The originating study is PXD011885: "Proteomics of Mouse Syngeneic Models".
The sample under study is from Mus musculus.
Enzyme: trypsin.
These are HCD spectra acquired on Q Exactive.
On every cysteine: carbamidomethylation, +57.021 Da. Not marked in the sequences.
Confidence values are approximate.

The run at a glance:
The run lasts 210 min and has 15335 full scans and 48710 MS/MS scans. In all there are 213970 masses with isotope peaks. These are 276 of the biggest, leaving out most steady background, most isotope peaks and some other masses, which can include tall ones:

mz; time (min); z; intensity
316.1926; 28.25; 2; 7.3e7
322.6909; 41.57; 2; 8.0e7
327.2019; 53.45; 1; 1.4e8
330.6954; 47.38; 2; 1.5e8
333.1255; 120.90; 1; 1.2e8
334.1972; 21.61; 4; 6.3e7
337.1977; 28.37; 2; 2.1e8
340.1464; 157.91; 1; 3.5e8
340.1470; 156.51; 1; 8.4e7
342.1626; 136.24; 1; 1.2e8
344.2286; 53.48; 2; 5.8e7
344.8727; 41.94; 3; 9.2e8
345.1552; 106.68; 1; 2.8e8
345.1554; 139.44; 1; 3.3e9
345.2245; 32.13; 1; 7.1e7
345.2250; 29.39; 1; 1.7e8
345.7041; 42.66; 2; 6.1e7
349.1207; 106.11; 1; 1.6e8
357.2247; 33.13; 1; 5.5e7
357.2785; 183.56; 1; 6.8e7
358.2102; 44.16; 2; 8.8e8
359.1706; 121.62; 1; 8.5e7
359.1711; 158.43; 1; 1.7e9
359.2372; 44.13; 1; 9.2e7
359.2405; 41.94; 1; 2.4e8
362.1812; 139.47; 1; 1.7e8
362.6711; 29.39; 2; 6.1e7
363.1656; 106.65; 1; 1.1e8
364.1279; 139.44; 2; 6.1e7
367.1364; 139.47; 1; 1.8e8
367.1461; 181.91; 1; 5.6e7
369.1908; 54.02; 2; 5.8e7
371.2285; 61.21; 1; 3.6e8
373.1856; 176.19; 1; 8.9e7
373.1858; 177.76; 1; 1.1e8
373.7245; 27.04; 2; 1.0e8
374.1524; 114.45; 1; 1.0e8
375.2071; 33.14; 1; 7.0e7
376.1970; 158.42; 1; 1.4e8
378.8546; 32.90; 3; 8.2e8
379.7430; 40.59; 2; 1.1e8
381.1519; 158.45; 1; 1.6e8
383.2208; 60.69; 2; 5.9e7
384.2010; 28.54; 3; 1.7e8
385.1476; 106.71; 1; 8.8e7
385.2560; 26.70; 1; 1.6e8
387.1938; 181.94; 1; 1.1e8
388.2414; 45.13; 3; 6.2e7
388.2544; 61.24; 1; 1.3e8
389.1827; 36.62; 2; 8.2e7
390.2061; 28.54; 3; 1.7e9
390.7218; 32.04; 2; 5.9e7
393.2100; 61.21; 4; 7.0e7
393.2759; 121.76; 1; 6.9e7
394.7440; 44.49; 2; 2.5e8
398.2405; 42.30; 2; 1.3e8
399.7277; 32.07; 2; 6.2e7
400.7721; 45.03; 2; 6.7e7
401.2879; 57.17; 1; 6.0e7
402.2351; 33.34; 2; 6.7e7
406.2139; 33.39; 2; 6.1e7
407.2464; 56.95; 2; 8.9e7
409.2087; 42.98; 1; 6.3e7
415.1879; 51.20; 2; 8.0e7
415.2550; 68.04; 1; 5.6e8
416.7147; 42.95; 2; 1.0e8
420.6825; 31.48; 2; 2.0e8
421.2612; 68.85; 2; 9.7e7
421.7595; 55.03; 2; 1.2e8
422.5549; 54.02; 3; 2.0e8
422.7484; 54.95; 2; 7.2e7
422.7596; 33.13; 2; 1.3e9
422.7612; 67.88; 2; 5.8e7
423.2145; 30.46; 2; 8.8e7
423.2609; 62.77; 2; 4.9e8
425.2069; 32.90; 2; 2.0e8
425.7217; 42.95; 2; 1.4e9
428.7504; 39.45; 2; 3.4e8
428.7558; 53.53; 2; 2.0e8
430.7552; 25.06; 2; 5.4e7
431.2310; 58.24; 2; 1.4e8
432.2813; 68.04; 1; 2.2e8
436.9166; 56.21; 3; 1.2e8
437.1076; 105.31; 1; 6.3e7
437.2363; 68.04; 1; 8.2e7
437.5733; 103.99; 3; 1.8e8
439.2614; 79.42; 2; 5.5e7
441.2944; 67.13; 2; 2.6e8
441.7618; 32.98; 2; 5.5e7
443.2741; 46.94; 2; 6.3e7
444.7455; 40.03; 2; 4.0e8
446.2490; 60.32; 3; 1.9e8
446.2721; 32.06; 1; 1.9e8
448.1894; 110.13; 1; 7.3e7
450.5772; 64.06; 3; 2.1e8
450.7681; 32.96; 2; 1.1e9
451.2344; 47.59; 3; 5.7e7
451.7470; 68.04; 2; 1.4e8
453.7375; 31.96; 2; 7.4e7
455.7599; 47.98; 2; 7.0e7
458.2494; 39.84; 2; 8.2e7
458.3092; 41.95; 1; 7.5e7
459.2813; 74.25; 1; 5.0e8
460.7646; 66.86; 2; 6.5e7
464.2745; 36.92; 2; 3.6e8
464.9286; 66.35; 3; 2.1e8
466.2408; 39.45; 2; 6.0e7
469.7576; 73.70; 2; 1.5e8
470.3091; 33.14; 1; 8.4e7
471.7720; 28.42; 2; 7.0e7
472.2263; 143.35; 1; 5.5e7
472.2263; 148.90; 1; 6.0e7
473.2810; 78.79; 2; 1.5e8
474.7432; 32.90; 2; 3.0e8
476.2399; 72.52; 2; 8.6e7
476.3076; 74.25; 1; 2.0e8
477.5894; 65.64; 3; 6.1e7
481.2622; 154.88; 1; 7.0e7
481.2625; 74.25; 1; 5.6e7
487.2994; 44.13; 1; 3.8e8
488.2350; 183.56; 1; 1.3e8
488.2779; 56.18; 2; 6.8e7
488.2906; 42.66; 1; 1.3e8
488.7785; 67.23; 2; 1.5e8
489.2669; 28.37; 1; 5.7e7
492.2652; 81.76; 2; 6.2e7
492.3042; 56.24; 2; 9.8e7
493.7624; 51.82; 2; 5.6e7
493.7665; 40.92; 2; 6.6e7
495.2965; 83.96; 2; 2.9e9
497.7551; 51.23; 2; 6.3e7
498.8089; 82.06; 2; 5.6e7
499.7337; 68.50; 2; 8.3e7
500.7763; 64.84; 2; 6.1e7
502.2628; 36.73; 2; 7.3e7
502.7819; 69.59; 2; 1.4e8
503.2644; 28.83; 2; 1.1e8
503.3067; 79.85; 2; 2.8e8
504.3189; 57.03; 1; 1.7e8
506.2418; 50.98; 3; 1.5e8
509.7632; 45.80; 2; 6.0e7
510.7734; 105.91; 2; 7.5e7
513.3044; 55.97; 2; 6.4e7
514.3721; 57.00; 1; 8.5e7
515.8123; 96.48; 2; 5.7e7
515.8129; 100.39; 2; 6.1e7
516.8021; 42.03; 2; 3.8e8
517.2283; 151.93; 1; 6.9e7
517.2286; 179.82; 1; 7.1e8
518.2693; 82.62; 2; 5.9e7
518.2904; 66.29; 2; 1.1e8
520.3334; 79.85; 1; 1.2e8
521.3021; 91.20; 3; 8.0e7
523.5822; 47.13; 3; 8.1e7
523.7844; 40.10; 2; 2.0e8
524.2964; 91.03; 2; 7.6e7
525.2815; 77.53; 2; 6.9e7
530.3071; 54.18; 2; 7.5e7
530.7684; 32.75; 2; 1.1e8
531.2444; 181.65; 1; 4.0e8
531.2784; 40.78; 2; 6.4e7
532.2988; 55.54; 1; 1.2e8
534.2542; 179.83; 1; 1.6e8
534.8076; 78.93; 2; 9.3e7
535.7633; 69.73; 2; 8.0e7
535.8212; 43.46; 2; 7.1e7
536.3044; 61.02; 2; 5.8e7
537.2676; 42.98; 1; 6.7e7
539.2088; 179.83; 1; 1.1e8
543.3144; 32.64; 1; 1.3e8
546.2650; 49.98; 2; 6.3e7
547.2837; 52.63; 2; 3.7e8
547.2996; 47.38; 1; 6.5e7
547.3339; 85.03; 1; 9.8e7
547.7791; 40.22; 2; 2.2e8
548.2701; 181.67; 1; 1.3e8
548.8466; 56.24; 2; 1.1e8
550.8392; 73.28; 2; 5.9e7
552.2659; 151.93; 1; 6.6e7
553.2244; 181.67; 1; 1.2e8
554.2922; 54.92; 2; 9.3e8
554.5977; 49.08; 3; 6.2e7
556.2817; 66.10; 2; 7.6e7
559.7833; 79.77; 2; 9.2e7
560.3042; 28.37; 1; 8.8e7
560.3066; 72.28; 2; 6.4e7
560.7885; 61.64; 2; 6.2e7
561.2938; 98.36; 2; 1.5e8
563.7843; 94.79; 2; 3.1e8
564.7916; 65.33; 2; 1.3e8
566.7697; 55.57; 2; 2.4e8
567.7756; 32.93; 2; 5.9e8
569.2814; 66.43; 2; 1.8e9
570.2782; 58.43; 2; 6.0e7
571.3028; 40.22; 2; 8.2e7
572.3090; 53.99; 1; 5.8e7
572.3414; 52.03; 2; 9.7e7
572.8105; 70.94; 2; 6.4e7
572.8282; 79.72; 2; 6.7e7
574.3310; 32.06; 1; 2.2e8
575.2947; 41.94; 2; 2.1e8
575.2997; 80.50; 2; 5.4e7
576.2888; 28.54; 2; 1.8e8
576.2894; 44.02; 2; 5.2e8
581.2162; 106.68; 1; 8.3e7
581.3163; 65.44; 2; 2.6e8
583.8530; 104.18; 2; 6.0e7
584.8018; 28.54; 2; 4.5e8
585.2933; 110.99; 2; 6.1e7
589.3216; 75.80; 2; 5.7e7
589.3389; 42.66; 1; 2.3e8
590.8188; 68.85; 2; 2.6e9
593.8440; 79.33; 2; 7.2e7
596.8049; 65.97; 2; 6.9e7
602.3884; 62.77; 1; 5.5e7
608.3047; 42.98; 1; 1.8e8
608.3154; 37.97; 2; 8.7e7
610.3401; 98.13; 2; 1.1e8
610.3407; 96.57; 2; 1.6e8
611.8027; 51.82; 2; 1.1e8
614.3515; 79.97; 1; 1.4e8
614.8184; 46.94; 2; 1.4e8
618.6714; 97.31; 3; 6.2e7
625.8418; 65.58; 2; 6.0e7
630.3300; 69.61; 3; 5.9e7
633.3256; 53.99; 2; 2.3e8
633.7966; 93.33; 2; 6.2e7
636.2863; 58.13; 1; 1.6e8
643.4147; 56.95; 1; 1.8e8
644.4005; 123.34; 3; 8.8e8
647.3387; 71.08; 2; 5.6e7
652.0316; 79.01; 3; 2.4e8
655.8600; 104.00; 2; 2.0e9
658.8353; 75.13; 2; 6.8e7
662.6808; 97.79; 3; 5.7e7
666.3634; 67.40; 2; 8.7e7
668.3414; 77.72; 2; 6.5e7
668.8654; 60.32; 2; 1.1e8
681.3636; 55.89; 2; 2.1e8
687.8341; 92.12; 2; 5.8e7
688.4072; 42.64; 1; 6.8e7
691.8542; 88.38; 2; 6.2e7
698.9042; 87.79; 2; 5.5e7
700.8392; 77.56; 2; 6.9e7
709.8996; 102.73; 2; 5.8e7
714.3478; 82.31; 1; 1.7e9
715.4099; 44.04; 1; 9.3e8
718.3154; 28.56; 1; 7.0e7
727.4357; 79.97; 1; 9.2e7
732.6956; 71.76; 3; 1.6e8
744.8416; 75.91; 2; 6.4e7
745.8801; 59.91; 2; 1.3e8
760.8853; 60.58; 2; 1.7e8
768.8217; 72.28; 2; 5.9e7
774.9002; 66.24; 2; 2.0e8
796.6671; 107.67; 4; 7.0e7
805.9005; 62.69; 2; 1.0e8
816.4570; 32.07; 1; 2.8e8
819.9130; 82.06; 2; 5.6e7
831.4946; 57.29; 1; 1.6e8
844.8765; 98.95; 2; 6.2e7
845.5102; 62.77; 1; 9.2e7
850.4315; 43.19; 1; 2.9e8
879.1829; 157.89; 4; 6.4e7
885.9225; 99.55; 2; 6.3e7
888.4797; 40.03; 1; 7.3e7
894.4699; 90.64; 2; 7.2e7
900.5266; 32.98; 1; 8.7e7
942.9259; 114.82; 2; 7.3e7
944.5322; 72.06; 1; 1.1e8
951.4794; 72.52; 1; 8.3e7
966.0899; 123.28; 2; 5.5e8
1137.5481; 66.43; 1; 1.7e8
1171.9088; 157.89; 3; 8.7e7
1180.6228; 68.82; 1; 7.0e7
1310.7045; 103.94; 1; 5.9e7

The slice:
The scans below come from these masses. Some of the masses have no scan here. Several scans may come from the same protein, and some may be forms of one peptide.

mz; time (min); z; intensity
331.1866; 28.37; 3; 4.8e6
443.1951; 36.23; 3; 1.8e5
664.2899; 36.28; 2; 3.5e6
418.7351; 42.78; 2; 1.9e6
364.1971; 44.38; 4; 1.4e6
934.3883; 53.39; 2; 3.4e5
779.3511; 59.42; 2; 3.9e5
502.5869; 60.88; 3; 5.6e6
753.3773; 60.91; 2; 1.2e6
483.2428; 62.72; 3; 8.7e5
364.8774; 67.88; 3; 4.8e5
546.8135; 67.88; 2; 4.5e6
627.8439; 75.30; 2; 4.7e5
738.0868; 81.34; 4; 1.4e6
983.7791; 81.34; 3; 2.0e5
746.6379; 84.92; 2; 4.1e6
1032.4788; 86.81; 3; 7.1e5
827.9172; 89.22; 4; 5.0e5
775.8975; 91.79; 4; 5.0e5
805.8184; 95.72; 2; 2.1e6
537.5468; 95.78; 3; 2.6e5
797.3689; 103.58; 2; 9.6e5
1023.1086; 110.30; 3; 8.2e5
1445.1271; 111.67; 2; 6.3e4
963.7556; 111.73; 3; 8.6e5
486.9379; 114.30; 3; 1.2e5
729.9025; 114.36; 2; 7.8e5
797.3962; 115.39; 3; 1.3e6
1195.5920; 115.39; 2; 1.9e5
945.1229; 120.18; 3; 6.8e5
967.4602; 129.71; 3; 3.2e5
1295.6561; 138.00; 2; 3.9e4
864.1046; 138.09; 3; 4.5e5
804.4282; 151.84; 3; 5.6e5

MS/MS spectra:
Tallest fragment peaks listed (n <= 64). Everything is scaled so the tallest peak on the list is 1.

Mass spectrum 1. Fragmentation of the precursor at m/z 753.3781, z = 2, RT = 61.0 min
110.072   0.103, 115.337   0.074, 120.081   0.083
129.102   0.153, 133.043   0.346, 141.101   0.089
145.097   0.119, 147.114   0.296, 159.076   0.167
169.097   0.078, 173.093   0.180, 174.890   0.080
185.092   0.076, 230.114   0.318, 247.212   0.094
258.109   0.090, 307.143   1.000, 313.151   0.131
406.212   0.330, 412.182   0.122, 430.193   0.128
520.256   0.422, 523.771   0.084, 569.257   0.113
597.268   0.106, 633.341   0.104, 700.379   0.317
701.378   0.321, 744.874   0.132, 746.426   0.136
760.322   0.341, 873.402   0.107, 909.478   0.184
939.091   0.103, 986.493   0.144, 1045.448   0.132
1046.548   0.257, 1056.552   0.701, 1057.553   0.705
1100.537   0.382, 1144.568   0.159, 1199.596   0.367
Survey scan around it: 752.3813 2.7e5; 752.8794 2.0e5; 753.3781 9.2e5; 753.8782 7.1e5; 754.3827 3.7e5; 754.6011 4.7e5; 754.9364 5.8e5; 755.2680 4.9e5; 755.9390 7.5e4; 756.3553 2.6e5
Labelled peaks: Imm-H (110.072); y1-H2O (129.102); Imm-C(cam) (133.043); int(AT-CO) (145.097); y1 (147.114); b2 (159.076); int(AT) (173.093); b3 (230.114); y2 (307.143); b4-H2O (313.151); y3 (406.212); y4 (520.256); y8++ (523.771); b6 (597.268); y5 (633.341); precursor-NH3++ (744.874); y6 (746.426); b7 (760.322); b8 (873.402); y7 (909.478); b9 (986.493); y8 (1046.548); b10 (1100.537); b11 (1199.596)
Candidate peptides:
#1 TGATEHYLINVCK - 99%

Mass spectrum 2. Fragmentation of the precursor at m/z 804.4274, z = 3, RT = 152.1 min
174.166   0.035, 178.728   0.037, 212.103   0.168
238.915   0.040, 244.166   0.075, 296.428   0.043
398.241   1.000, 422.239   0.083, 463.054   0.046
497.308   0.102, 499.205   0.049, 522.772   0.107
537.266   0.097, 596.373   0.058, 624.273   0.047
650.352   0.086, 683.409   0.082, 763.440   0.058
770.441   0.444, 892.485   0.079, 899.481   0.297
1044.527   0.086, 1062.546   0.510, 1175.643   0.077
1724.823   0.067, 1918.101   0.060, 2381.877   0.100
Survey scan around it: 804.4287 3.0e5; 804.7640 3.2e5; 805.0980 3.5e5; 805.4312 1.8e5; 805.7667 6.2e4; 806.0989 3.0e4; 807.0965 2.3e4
Labelled peaks: int(PN) (212.103); y2 (244.166); y4 (398.241); int(PNPI) (422.239); y5 (497.308); y10-H2O++ (522.772); int(PNPID) (537.266); y6 (596.373); int(PNPIDL) (650.352); y7 (683.409); y8 (770.441); y9 (899.481); y10-H2O (1044.527); y10 (1062.546)
Candidate peptides:
#1 GVPNPIDLLESTLYESSVVPGPK - 90%

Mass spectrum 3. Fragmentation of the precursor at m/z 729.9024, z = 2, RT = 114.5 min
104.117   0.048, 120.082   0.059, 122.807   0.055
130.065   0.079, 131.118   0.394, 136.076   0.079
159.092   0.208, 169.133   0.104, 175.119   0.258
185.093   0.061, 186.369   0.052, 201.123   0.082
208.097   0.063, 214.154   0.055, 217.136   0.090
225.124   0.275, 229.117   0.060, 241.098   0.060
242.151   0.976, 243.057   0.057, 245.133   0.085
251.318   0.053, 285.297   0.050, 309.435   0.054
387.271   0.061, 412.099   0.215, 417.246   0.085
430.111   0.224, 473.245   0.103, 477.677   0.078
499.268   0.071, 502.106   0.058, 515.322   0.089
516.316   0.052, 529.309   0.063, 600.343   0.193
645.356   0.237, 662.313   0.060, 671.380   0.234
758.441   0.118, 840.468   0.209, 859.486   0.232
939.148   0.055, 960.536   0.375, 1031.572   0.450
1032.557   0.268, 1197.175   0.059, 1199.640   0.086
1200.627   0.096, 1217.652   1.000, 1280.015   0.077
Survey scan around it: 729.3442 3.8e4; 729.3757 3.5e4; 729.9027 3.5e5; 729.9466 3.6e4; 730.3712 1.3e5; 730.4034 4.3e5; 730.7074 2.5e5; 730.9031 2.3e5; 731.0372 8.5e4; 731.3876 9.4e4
Labelled peaks: Imm-W (159.092); y1 (175.119); int(LD-CO) (201.123); a2 (214.154); b2-NH3 (225.124); int(LD) (229.117); b2 (242.151); y3 (417.246); b4 (499.268); y5 (645.356); y6 (758.441); y7 (859.486); y8 (960.536); y9 (1031.572); y10-H2O (1199.640); y10-NH3 (1200.627); y10 (1217.652)
Candidate peptides:
#1 LQWATTILDIER - 99%

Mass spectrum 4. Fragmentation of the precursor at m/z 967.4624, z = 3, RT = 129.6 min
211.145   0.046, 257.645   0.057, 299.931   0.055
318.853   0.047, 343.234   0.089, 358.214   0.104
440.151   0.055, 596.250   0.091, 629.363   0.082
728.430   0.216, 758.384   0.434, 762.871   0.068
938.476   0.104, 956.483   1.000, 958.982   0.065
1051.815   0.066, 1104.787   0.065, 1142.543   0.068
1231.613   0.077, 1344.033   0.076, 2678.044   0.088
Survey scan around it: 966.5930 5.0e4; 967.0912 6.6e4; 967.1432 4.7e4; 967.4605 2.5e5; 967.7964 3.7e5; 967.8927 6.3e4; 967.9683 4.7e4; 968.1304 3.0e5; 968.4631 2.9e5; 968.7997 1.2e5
Labelled peaks: b2 (211.145); y3 (343.234); b3 (358.214); b6 (629.363); b7 (728.430); y7 (758.384); y9-H2O (938.476); y9 (956.483)
Candidate peptides:
#1 PLFISAVQDCEYTFSWPTPSACPVK - 90%

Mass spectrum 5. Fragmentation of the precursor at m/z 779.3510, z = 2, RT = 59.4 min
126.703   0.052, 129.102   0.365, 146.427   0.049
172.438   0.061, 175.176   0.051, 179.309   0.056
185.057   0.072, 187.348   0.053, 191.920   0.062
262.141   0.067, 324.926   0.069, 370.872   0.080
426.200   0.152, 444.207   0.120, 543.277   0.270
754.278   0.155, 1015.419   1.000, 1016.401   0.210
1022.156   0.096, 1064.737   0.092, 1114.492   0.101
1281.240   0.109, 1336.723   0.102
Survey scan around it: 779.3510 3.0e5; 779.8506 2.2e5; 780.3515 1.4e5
Labelled peaks: y1-H2O (129.102); y2 (262.141); b4-H2O (426.200); b4 (444.207); b5 (543.277); y8 (1015.419); y9 (1114.492)
Candidate peptides:
#1 ADKEVPCYAFDDK - 90%

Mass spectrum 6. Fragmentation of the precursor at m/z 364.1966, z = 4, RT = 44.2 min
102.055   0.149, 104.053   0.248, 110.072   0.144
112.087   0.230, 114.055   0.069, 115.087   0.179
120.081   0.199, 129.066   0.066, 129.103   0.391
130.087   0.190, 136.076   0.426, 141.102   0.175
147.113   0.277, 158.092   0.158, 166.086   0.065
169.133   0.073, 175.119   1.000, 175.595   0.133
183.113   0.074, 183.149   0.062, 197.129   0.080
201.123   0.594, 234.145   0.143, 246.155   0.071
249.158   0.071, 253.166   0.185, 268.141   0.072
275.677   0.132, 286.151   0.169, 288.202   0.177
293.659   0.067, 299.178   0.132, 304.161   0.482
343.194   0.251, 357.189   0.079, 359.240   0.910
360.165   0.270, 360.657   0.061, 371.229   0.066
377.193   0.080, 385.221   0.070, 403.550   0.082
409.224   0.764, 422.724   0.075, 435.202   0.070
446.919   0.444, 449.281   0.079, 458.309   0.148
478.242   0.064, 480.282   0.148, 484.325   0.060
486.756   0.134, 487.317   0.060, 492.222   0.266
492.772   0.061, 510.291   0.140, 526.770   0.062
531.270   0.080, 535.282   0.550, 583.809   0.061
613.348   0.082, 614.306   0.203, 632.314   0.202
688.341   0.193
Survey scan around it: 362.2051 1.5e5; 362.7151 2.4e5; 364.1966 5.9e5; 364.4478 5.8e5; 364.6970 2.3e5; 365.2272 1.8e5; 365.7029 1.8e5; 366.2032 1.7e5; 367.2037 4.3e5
Labelled peaks: Imm-E (102.055); Imm-M (104.053); Imm-R-NH3 (112.087); y1-NH3 (158.092); int(PV-CO) (169.133); y1 (175.119); int(PV) (197.129); a2 (201.123); y2-H2O (286.151); y2 (304.161); y9+++ (357.189); b3 (385.221); y10+++ (409.224); y7++ (422.724); y3 (435.202); y11+++ (446.919); y8-NH3++ (478.242); y8++ (486.756); y4 (492.222); b9++ (510.291); y9-NH3++ (526.770); y9++ (535.282); y6 (688.341)
Candidate peptides:
#1 DLRPQRPVGMER - 90%

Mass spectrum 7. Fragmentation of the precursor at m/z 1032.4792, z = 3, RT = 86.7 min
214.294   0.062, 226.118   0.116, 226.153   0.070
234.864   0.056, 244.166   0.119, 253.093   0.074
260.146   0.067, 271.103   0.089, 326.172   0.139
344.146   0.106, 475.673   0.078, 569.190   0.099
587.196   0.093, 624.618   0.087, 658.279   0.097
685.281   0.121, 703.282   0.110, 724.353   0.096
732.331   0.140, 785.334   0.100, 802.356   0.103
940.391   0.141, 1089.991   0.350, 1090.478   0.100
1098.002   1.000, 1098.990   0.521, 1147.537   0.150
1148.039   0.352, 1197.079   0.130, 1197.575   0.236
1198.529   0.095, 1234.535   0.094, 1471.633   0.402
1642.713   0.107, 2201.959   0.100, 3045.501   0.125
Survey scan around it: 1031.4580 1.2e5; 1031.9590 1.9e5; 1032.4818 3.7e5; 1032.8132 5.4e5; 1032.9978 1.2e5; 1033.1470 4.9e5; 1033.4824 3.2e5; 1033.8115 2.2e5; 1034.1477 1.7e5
Labelled peaks: y2-H2O (226.153); y2 (244.166); b3-H2O (271.103); int(PLD) (326.172); int(DEV) (344.146); b6-NH3 (587.196); b7-H2O (685.281); b7 (703.282); b8-NH3 (785.334); b8 (802.356); y20++ (1098.002); y21++ (1147.537); y21++ isotope (1148.039); y22++ (1197.079); y22++ isotope (1197.575); y13 (1471.633); y15 (1642.713)
Candidate peptides:
#1 NSSADEVVVPLDNLGNPNCDGHQQGYAPK - 60%

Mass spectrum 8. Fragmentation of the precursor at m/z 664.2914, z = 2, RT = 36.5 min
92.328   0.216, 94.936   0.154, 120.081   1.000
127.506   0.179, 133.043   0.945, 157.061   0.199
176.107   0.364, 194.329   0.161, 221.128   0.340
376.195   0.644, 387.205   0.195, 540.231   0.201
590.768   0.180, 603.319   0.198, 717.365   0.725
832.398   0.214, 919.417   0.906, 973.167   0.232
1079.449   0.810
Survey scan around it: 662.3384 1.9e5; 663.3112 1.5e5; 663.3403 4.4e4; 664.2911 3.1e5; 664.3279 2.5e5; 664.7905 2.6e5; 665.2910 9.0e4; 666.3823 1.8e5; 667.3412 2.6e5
Labelled peaks: Imm-F (120.081); Imm-C(cam) (133.043); a2 (221.128); y3 (376.195); y9++ (540.231); y5 (603.319); y6 (717.365); y7 (832.398); y8 (919.417); y9 (1079.449)
Candidate peptides:
#1 FTCSDNQVNSR - 99%

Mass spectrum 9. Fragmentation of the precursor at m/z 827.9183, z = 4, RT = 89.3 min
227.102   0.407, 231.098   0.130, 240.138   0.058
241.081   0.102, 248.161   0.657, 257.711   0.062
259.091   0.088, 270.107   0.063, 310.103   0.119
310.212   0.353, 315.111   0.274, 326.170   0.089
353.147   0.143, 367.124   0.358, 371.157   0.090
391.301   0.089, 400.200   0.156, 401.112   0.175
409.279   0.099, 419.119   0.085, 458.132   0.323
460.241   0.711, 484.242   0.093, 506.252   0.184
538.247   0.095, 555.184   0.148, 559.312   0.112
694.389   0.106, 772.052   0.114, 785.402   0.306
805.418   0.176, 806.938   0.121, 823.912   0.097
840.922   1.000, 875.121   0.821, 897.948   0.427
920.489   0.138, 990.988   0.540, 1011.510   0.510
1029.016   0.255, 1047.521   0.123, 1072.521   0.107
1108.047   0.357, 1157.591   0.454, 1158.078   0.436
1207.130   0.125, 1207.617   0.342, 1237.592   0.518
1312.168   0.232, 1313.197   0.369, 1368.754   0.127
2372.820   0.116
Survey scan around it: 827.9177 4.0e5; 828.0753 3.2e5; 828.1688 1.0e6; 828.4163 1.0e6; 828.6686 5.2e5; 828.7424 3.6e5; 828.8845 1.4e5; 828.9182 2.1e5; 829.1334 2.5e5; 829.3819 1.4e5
Labelled peaks: int(EP) (227.102); a2 (231.098); b2-H2O (241.081); y2 (248.161); b2 (259.091); int(PIV) (310.212); int(CGP) (315.111); int(PEV) (326.170); b3-H2O (401.112); int(PIVV) (409.279); b3 (419.119); b4-H2O (458.132); y4 (460.241); int(KEPE) (484.242); y9++ (506.252); int(PEVPD) (538.247); b5-H2O (555.184); y5 (559.312); y22+++ (772.052); y7 (785.402); y25+++ (875.121); y9 (1011.510); y19++ (1029.016); y20++ (1072.521); y21++ (1108.047); y22++ (1157.591); y23++ (1207.130); y11 (1237.592); y25++ (1312.168)
Candidate peptides:
#1 EECGPLPIVVASPHGALSKEPEPEPEVPDTK - 90%

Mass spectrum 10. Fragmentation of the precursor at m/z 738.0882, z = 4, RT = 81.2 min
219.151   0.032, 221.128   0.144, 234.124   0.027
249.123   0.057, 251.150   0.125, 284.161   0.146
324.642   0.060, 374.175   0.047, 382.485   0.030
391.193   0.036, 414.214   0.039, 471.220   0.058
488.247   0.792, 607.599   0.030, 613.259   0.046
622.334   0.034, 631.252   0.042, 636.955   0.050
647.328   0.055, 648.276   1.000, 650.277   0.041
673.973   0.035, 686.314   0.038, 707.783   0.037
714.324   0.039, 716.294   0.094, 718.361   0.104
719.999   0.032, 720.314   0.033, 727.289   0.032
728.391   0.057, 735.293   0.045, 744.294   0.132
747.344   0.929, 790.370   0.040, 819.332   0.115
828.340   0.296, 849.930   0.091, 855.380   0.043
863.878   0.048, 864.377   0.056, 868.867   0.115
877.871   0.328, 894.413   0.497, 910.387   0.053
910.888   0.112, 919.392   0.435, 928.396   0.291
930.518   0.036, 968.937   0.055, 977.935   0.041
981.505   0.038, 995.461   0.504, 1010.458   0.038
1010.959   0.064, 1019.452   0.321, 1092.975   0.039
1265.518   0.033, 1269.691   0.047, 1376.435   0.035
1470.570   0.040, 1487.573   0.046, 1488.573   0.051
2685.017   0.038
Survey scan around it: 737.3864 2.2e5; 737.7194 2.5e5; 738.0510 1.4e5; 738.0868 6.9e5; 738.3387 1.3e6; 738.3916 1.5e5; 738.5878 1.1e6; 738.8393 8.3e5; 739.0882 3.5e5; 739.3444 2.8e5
Labelled peaks: int(TF-CO) (221.128); int(TF) (249.123); y5++ (324.642); y6++ (374.175); y3 (391.193); y4-NH3 (471.220); y4 (488.247); y5-NH3 (631.252); y5 (648.276); b13-H2O++ (735.293); b13++ (744.294); y6 (747.344); b15-H2O++ (819.332); b15++ (828.340); b16-H2O++ (868.867); b16++ (877.871); y7 (894.413); b17-H2O++ (919.392); b17++ (928.396); b18-H2O++ (968.937); b18++ (977.935); y8 (995.461); b19-H2O++ (1019.452); b20-H2O++ (1092.975); b13-NH3 (1470.570); b13 (1487.573); b13 isotope (1488.573)
Candidate peptides:
#1 EEGEKPDFCNGHSPAVTVTFVCPSER - 90%

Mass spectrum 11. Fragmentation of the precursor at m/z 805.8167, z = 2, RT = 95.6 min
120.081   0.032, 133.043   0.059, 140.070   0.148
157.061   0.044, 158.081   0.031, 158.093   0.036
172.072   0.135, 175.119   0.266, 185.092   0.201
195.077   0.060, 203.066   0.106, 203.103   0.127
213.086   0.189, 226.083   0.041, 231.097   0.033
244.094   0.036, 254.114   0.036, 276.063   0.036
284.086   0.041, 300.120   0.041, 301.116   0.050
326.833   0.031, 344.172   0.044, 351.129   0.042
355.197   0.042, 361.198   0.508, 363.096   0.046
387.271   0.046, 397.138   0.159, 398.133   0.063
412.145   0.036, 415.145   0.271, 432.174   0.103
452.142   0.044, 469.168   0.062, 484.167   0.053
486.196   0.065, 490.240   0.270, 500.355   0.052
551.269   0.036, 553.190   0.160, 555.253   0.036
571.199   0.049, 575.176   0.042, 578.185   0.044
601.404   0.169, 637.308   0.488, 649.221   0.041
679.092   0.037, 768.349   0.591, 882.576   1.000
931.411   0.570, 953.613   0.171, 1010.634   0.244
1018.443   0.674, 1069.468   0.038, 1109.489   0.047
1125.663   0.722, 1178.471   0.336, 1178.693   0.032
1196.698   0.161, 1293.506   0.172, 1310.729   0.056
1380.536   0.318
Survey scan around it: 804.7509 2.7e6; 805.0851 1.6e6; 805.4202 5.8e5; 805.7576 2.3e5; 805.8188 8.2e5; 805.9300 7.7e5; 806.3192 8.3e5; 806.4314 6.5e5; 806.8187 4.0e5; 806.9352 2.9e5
Labelled peaks: Imm-F (120.081); Imm-C(cam) (133.043); y1-NH3 (158.093); y1 (175.119); int(SD) (203.066); a2 (203.103); b2-H2O (213.086); b2 (231.097); int(DC) (276.063); b3-H2O (300.120); y2-NH3 (344.172); y2 (361.198); int(SDC) (363.096); b4-H2O (415.145); y3 (490.240); b5-H2O (575.176); y4 (637.308); y5 (768.349); y6 (931.411); y7 (1018.443); y8 (1178.471); y9 (1293.506); y10 (1380.536)
Candidate peptides:
#1 ETSDCSYMFEWR - 99%

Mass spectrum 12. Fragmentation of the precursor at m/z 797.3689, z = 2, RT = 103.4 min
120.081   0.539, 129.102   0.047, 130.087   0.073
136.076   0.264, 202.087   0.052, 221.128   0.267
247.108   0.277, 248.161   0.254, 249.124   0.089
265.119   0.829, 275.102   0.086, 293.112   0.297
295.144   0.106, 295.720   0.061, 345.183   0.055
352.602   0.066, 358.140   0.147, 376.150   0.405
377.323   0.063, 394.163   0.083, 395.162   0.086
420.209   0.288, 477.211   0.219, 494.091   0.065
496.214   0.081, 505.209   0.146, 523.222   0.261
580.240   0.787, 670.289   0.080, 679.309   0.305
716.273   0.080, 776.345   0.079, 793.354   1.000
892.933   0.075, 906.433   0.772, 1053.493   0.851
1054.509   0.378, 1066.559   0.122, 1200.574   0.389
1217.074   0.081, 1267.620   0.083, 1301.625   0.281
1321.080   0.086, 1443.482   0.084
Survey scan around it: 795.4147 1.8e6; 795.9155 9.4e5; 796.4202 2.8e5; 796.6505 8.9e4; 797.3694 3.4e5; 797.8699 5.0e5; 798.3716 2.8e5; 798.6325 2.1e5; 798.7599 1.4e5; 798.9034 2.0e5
Labelled peaks: Imm-F (120.081); y1-H2O (129.102); y1-NH3 (130.087); Imm-Y (136.076); int(TF-CO) (221.128); y2 (248.161); int(TF) (249.124); a2 (265.119); b2-H2O (275.102); b2 (293.112); int(FF) (295.144); y3-H2O (345.183); b3-H2O (376.150); b3 (394.163); y4 (420.209); b4-H2O (523.222); y5 (580.240); b5-H2O (670.289); y6 (679.309); y7 (793.354); y8 (906.433); y9 (1053.493); y10 (1200.574); y11 (1301.625)
Candidate peptides:
#1 EYTFFINVCGDTK - 99%

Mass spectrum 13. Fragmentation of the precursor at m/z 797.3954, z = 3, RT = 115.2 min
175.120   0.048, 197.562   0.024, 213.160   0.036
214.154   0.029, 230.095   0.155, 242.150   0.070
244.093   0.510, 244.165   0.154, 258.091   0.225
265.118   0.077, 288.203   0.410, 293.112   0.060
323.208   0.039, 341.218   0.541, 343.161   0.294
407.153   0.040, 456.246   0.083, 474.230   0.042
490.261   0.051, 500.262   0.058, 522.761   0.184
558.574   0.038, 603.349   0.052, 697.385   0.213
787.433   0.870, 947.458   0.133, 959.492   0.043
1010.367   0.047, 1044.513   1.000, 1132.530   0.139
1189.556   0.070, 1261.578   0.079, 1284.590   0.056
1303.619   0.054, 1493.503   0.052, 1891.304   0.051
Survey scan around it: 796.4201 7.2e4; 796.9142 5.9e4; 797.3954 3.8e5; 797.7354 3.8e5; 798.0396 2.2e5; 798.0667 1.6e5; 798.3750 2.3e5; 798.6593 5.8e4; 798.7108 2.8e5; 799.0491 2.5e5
Labelled peaks: y1 (175.120); int(VL) (213.160); int(LQ-CO) (214.154); int(PC-CO) (230.095); int(LQ) (242.150); b2 (244.093); int(PC) (258.091); int(YE-CO) (265.118); y2 (288.203); int(YE) (293.112); int(QVL) (341.218); b3 (343.161); int(YEN) (407.153); b4 (456.246); y8++ (474.230); y4 (490.261); y9++ (522.761); y5 (603.349); b6 (697.385); y7 (787.433); y8 (947.458); y9 (1044.513); y12-H2O (1284.590)
Candidate peptides:
#1 DQVLQLVYENGSPCPSLSDLR - 99%

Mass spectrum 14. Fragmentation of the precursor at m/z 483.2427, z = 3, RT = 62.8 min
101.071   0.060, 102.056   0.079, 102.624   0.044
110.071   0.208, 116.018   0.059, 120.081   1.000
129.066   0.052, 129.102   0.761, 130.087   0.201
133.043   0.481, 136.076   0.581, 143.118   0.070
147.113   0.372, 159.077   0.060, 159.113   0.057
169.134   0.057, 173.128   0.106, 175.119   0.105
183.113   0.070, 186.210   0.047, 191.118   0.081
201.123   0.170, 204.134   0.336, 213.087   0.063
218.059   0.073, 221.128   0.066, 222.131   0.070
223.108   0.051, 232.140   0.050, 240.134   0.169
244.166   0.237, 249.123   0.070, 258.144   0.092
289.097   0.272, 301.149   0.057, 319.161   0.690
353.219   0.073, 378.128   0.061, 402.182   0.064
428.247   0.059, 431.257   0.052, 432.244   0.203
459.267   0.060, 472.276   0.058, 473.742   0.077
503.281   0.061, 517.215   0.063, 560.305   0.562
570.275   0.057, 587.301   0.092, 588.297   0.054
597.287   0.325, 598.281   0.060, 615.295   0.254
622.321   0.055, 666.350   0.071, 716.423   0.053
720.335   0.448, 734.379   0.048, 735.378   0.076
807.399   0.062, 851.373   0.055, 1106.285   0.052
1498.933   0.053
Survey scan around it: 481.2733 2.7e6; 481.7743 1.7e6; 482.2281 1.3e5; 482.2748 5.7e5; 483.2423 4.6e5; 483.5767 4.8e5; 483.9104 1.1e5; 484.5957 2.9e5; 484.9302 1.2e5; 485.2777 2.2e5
Labelled peaks: a1 (102.056); y1-H2O (129.102); y1-NH3 (130.087); Imm-C(cam) (133.043); y1 (147.113); y2 (204.134); b2-H2O (240.134); b2 (258.144); int(CGA) (289.097); y3-H2O (301.149); y3 (319.161); int(LCGA) (402.182); y4 (432.244); y5 (503.281); y6 (560.305); a5 (587.301); b5-H2O (597.287); b5 (615.295); y7 (720.335)
Candidate peptides:
#1 EKEDLLCGAIN[+0.9840]GK - 99%

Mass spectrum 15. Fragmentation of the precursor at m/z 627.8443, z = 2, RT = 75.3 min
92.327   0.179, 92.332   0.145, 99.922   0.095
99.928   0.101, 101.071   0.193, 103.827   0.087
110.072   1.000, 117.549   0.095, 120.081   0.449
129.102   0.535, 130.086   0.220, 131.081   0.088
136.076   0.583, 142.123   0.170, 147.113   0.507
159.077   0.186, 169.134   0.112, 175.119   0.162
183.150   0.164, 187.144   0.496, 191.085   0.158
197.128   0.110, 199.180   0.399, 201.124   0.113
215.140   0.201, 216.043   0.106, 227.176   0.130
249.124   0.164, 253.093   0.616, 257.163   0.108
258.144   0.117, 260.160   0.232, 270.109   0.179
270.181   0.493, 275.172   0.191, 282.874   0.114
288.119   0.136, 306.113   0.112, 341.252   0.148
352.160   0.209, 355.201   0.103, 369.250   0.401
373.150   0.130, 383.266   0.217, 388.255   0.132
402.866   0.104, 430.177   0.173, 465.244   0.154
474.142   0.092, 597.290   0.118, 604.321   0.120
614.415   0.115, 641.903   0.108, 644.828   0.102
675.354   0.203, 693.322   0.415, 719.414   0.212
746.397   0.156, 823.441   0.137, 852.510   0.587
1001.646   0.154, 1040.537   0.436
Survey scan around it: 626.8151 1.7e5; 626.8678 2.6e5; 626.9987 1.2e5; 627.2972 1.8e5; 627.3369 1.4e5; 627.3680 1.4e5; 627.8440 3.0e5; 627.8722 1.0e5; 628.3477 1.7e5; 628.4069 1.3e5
Labelled peaks: Imm-Q (101.071); y1-H2O (129.102); y1-NH3 (130.086); Imm-Y (136.076); y1 (147.113); a2 (187.144); b2-H2O (197.128); b2 (215.140); y2-H2O (257.163); y2-NH3 (258.144); y2 (275.172); b4-H2O (355.201); y3 (388.255); y6 (719.414); y9 (1040.537)
Candidate peptides:
#1 LTGTYSIMIQK - 99%

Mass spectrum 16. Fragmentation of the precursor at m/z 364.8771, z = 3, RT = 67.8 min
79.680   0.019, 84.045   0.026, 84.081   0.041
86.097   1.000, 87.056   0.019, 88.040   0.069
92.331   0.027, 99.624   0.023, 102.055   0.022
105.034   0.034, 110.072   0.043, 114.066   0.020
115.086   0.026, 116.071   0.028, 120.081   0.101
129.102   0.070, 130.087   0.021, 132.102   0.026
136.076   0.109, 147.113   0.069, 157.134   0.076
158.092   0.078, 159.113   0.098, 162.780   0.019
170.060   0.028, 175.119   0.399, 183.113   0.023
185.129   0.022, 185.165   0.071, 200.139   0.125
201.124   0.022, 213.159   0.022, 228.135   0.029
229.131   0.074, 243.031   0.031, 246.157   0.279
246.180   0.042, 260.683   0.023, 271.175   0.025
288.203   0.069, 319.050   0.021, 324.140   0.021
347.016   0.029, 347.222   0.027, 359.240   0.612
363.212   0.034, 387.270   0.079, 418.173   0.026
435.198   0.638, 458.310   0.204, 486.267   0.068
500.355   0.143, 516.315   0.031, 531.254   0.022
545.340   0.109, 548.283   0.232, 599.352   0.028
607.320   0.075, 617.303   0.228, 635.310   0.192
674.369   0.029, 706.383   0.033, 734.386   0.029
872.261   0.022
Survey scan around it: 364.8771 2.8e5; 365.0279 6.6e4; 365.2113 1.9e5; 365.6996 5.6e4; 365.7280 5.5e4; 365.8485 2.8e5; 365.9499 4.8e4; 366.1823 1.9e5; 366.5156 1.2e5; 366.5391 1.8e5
Labelled peaks: Imm-L/I (86.097); Imm-D (88.040); Imm-Y (136.076); int(LA-CO) (157.134); y1-NH3 (158.092); y1 (175.119); int(LS-H2O) (183.113); int(LA) (185.129); int(VL-CO) (185.165); int(LS) (201.124); int(VL) (213.159); y2-NH3 (229.131); y2 (246.157); y3 (359.240); b3-NH3 (418.173); b3 (435.198); y4 (458.310); b4-NH3 (531.254); y5 (545.340); b4 (548.283); a5 (607.320); b5-H2O (617.303); b5 (635.310); a6 (706.383); b6 (734.386)
Candidate peptides:
#1 RYDLSVLAR - 99%

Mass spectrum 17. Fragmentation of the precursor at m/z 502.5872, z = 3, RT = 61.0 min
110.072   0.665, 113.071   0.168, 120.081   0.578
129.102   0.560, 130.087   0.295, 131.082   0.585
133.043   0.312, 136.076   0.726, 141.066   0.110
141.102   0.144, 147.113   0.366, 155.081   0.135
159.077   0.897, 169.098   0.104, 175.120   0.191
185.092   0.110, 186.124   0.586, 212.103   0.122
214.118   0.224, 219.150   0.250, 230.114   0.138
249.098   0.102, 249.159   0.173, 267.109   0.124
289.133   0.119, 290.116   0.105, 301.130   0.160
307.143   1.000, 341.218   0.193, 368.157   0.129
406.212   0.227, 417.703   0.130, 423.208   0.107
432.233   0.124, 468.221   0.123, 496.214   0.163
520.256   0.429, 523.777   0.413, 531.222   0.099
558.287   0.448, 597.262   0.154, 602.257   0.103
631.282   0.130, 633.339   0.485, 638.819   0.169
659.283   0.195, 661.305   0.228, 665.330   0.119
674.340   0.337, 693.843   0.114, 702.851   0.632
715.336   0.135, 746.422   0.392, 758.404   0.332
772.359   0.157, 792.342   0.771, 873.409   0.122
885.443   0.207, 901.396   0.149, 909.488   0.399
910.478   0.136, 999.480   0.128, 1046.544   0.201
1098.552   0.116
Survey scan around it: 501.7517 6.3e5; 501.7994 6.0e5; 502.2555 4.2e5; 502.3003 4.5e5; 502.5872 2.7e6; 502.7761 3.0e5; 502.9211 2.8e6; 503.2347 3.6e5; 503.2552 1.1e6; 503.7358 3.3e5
The same neutral mass as scan 1, in a different charge state and at about the same time. Shared peaks include scan 1's y2, y3, y4, y5, y6, y7, y8 and y8++.
Labelled peaks: Imm-H (110.072); y1-H2O (129.102); y1-NH3 (130.087); a2 (131.082); Imm-C(cam) (133.043); Imm-Y (136.076); b2-H2O (141.066); y1 (147.113); b2 (159.077); int(NV-CO) (186.124); b3-H2O (212.103); int(NV) (214.118); b3 (230.114); int(EH-H2O) (249.098); int(EH) (267.109); y2-H2O (289.133); y2-NH3 (290.116); int(HY) (301.130); y2 (307.143); int(LIN) (341.218); int(TEH) (368.157); y3 (406.212); y4 (520.256); y8++ (523.777); int(TEHY) (531.222); b6 (597.262); y5 (633.339); y10++ (638.819); y11-H2O++ (665.330); y11++ (674.340); y12-H2O++ (693.843); y12++ (702.851); y6 (746.422); b8 (873.409); y7 (909.488); y8 (1046.544)
Candidate peptides:
#1 TGATEHYLINVCK - 99%

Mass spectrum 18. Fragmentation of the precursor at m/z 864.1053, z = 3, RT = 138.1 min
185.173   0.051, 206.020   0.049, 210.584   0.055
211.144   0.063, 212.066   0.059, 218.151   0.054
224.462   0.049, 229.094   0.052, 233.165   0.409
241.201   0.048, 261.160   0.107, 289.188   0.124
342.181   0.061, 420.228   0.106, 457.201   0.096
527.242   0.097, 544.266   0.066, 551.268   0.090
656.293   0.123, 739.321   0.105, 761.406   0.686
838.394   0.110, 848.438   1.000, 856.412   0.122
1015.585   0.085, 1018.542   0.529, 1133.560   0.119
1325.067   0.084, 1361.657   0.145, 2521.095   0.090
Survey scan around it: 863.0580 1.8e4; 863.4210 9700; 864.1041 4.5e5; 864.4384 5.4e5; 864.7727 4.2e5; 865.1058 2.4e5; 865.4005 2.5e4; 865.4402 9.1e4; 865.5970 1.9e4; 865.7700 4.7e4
Labelled peaks: int(PL) (211.144); y2 (218.151); int(NN) (229.094); a2 (233.165); b2 (261.160); y3 (289.188); y4 (420.228); int(LNND) (457.201); int(PLMMA) (544.266); y5 (551.268); int(PDSNLE) (656.293); y7 (761.406); y8 (848.438); y10 (1018.542); y11 (1133.560); y13 (1361.657)
Candidate peptides:
#1 LFPDSNLETVLNNDGLSPLMMAAK - 90%

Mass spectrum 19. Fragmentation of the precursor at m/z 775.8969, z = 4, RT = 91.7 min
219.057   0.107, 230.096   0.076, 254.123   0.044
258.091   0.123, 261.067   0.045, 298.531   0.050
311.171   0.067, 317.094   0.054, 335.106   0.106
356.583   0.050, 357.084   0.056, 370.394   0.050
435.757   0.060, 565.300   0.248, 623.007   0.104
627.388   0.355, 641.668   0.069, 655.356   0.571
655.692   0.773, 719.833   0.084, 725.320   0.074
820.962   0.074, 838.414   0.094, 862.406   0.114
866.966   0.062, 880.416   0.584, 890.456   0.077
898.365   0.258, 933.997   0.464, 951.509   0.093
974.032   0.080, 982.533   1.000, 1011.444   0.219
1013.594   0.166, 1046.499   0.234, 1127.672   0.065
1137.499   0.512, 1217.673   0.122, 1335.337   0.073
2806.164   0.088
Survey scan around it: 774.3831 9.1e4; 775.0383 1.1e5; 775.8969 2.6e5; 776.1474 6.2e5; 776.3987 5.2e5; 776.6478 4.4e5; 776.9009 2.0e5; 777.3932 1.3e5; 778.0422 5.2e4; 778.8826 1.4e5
Labelled peaks: int(PC-CO) (230.096); int(PC) (258.091); int(PVN) (311.171); int(PPEAAV) (565.300); y18+++ (623.007); y6 (627.388); y19+++ (655.356); y19+++ isotope (655.692); y16++ (820.962); b9-H2O (862.406); b9 (880.416); y18++ (933.997); y19-NH3++ (974.032); y19++ (982.533); b11 (1137.499)
Candidate peptides:
#1 SLSPHAGTEPCPPEAAVCLLNGSKPVNLGK - 60%

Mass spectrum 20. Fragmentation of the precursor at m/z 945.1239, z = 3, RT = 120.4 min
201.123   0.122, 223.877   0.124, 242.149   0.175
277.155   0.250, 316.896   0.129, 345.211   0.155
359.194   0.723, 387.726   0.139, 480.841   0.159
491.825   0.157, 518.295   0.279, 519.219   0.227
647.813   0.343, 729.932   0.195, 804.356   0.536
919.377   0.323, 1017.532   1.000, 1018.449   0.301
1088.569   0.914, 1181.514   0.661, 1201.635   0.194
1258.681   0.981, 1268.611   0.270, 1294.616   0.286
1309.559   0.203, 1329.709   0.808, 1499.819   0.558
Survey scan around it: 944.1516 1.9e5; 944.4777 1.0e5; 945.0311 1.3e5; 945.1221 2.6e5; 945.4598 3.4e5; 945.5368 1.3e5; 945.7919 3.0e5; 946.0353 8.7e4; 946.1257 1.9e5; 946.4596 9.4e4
Labelled peaks: y3 (359.194); y4 (519.219); b12-H2O++ (647.813); y7 (804.356); y8 (919.377); y9 (1018.449); y10 (1181.514); b12-H2O (1294.616); y11 (1309.559)
Candidate peptides:
#1 VRDGPQWTDGVTVLQYVDGDLCPDK - 90%
Apparently also in the isolation window: LYIGLAGLATDVQTVAQR [z=2] - b2 (277.155); y9 (1017.532); y10 (1088.569); y12 (1258.681); y13 (1329.709); y15 (1499.819)

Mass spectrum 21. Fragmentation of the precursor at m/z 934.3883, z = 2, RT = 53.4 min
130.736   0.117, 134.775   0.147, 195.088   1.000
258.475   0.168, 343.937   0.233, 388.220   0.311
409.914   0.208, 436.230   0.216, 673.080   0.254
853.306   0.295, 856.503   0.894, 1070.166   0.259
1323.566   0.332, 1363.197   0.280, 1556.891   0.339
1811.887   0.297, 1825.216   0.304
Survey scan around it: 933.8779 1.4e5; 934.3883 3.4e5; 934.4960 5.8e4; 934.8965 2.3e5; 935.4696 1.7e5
Labelled peaks: b2 (195.088); b4 (436.230); y8 (853.306)
Candidate peptides:
#1 GHIQLSYTDGDDCGSDK - 60%

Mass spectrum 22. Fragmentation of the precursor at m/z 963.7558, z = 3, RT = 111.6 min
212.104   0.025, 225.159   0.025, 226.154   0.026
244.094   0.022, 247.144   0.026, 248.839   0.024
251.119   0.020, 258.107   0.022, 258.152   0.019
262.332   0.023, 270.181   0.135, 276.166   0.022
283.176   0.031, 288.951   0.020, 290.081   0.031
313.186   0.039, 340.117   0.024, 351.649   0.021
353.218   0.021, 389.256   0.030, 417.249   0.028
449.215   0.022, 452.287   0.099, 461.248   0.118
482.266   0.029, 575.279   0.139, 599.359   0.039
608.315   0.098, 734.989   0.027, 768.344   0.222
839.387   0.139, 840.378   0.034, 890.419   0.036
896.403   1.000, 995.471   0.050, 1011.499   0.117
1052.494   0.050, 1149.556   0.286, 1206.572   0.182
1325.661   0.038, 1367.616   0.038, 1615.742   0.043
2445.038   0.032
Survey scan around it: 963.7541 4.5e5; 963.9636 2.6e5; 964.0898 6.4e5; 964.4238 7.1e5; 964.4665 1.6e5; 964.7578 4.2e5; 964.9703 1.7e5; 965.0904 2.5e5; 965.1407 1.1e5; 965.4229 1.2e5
Labelled peaks: int(GPG) (212.104); int(EN) (244.094); int(VF) (247.144); y2-H2O (258.152); b3 (270.181); y2 (276.166); int(CE) (290.081); a4 (389.256); b4 (417.249); y4 (461.248); y11++ (575.279); y5 (608.315); y6 (768.344); y7 (839.387); b8-H2O (890.419); y8 (896.403); y9 (995.471); y10 (1052.494); y11 (1149.556); y12 (1206.572)
Candidate peptides:
#1 GLVFMSICEENENCGPGVGACFGQTR - 90%

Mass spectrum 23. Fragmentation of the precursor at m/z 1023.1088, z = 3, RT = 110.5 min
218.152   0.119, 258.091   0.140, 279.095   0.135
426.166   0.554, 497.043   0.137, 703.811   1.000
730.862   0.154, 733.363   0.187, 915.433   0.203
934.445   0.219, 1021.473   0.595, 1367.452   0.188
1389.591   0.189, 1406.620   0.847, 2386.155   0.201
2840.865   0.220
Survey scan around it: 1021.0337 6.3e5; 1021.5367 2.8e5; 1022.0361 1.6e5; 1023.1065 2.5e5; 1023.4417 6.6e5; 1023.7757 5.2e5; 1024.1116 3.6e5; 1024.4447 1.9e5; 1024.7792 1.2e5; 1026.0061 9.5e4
Labelled peaks: y2 (218.152); int(PC) (258.091); b2 (279.095); b3 (426.166); y13++ (703.811); y7 (733.363); b7 (915.433); y9 (934.445); y10 (1021.473); y13-NH3 (1389.591); y13 (1406.620)
Candidate peptides:
#1 YDFYINVCGPVSMDPCQSNSGACQVAK - 90%

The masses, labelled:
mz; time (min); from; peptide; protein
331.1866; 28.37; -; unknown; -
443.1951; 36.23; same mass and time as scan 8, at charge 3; FTCSDNQVNSR; Igf2r
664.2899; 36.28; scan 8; FTCSDNQVNSR; Igf2r
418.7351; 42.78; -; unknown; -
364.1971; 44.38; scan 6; DLRPQRPVGMER; Igf2r
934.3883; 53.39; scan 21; GHIQLSYTDGDDCGSDK (uncertain); Igf2r, if the peptide is right
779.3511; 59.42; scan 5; ADKEVPCYAFDDK; Igf2r
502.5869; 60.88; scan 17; TGATEHYLINVCK; Igf2r
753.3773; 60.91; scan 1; TGATEHYLINVCK; Igf2r
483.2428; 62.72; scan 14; EKEDLLCGAIN[+0.9840]GK; Igf2r
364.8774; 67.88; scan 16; RYDLSVLAR; Igf2r
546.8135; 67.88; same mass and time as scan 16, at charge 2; RYDLSVLAR; Igf2r
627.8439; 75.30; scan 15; LTGTYSIMIQK; Trpv4
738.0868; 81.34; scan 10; EEGEKPDFCNGHSPAVTVTFVCPSER; Igf2r
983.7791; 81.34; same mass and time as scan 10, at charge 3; EEGEKPDFCNGHSPAVTVTFVCPSER; Igf2r
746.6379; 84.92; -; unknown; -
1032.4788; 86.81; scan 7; NSSADEVVVPLDNLGNPNCDGHQQGYAPK (uncertain); Trpv4, if the peptide is right
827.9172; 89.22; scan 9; EECGPLPIVVASPHGALSKEPEPEPEVPDTK; Mrps5
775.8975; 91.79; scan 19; SLSPHAGTEPCPPEAAVCLLNGSKPVNLGK (uncertain); Igf2r, if the peptide is right
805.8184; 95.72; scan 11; ETSDCSYMFEWR; Igf2r
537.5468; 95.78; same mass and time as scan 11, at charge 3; ETSDCSYMFEWR; Igf2r
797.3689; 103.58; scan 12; EYTFFINVCGDTK; Igf2r
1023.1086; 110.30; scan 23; YDFYINVCGPVSMDPCQSNSGACQVAK; Igf2r
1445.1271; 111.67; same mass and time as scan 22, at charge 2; GLVFMSICEENENCGPGVGACFGQTR; Igf2r
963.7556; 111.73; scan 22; GLVFMSICEENENCGPGVGACFGQTR; Igf2r
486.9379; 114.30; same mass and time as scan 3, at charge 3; LQWATTILDIER; Trpv4
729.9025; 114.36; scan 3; LQWATTILDIER; Trpv4
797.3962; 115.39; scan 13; DQVLQLVYENGSPCPSLSDLR; Igf2r
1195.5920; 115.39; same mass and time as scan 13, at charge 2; DQVLQLVYENGSPCPSLSDLR; Igf2r
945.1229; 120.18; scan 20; VRDGPQWTDGVTVLQYVDGDLCPDK; Igf2r
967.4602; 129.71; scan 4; PLFISAVQDCEYTFSWPTPSACPVK; Igf2r
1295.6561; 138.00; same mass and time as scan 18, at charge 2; LFPDSNLETVLNNDGLSPLMMAAK; Trpv4
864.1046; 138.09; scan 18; LFPDSNLETVLNNDGLSPLMMAAK; Trpv4
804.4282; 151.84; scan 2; GVPNPIDLLESTLYESSVVPGPK; Trpv4

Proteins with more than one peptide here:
- Scans 1, 4, 5, 6, 8, 10, 11, 12, 13, 14, 16, 17, 20, 22 and 23: 14 peptides of Cation-independent mannose-6-phosphate receptor (Igf2r, Q07113). These scans cover residues 163-175, 262-287, 353-365, 464-476, 478-486, 651-677, 992-1003, 1338-1349, 1390-1402, 1433-1457, 1467-1502, 1539-1564 and 1578-1598 of its 2483 residues. Scans 19 and 21 may belong here too.
- Scans 2, 3, 15 and 18: 4 peptides of Transient receptor potential cation channel subfamily V member 4 (Trpv4, Q9EPK8). These scans cover residues 78-100, 356-379, 598-608 and 735-746 of its 871 residues. Scan 7 may belong here too.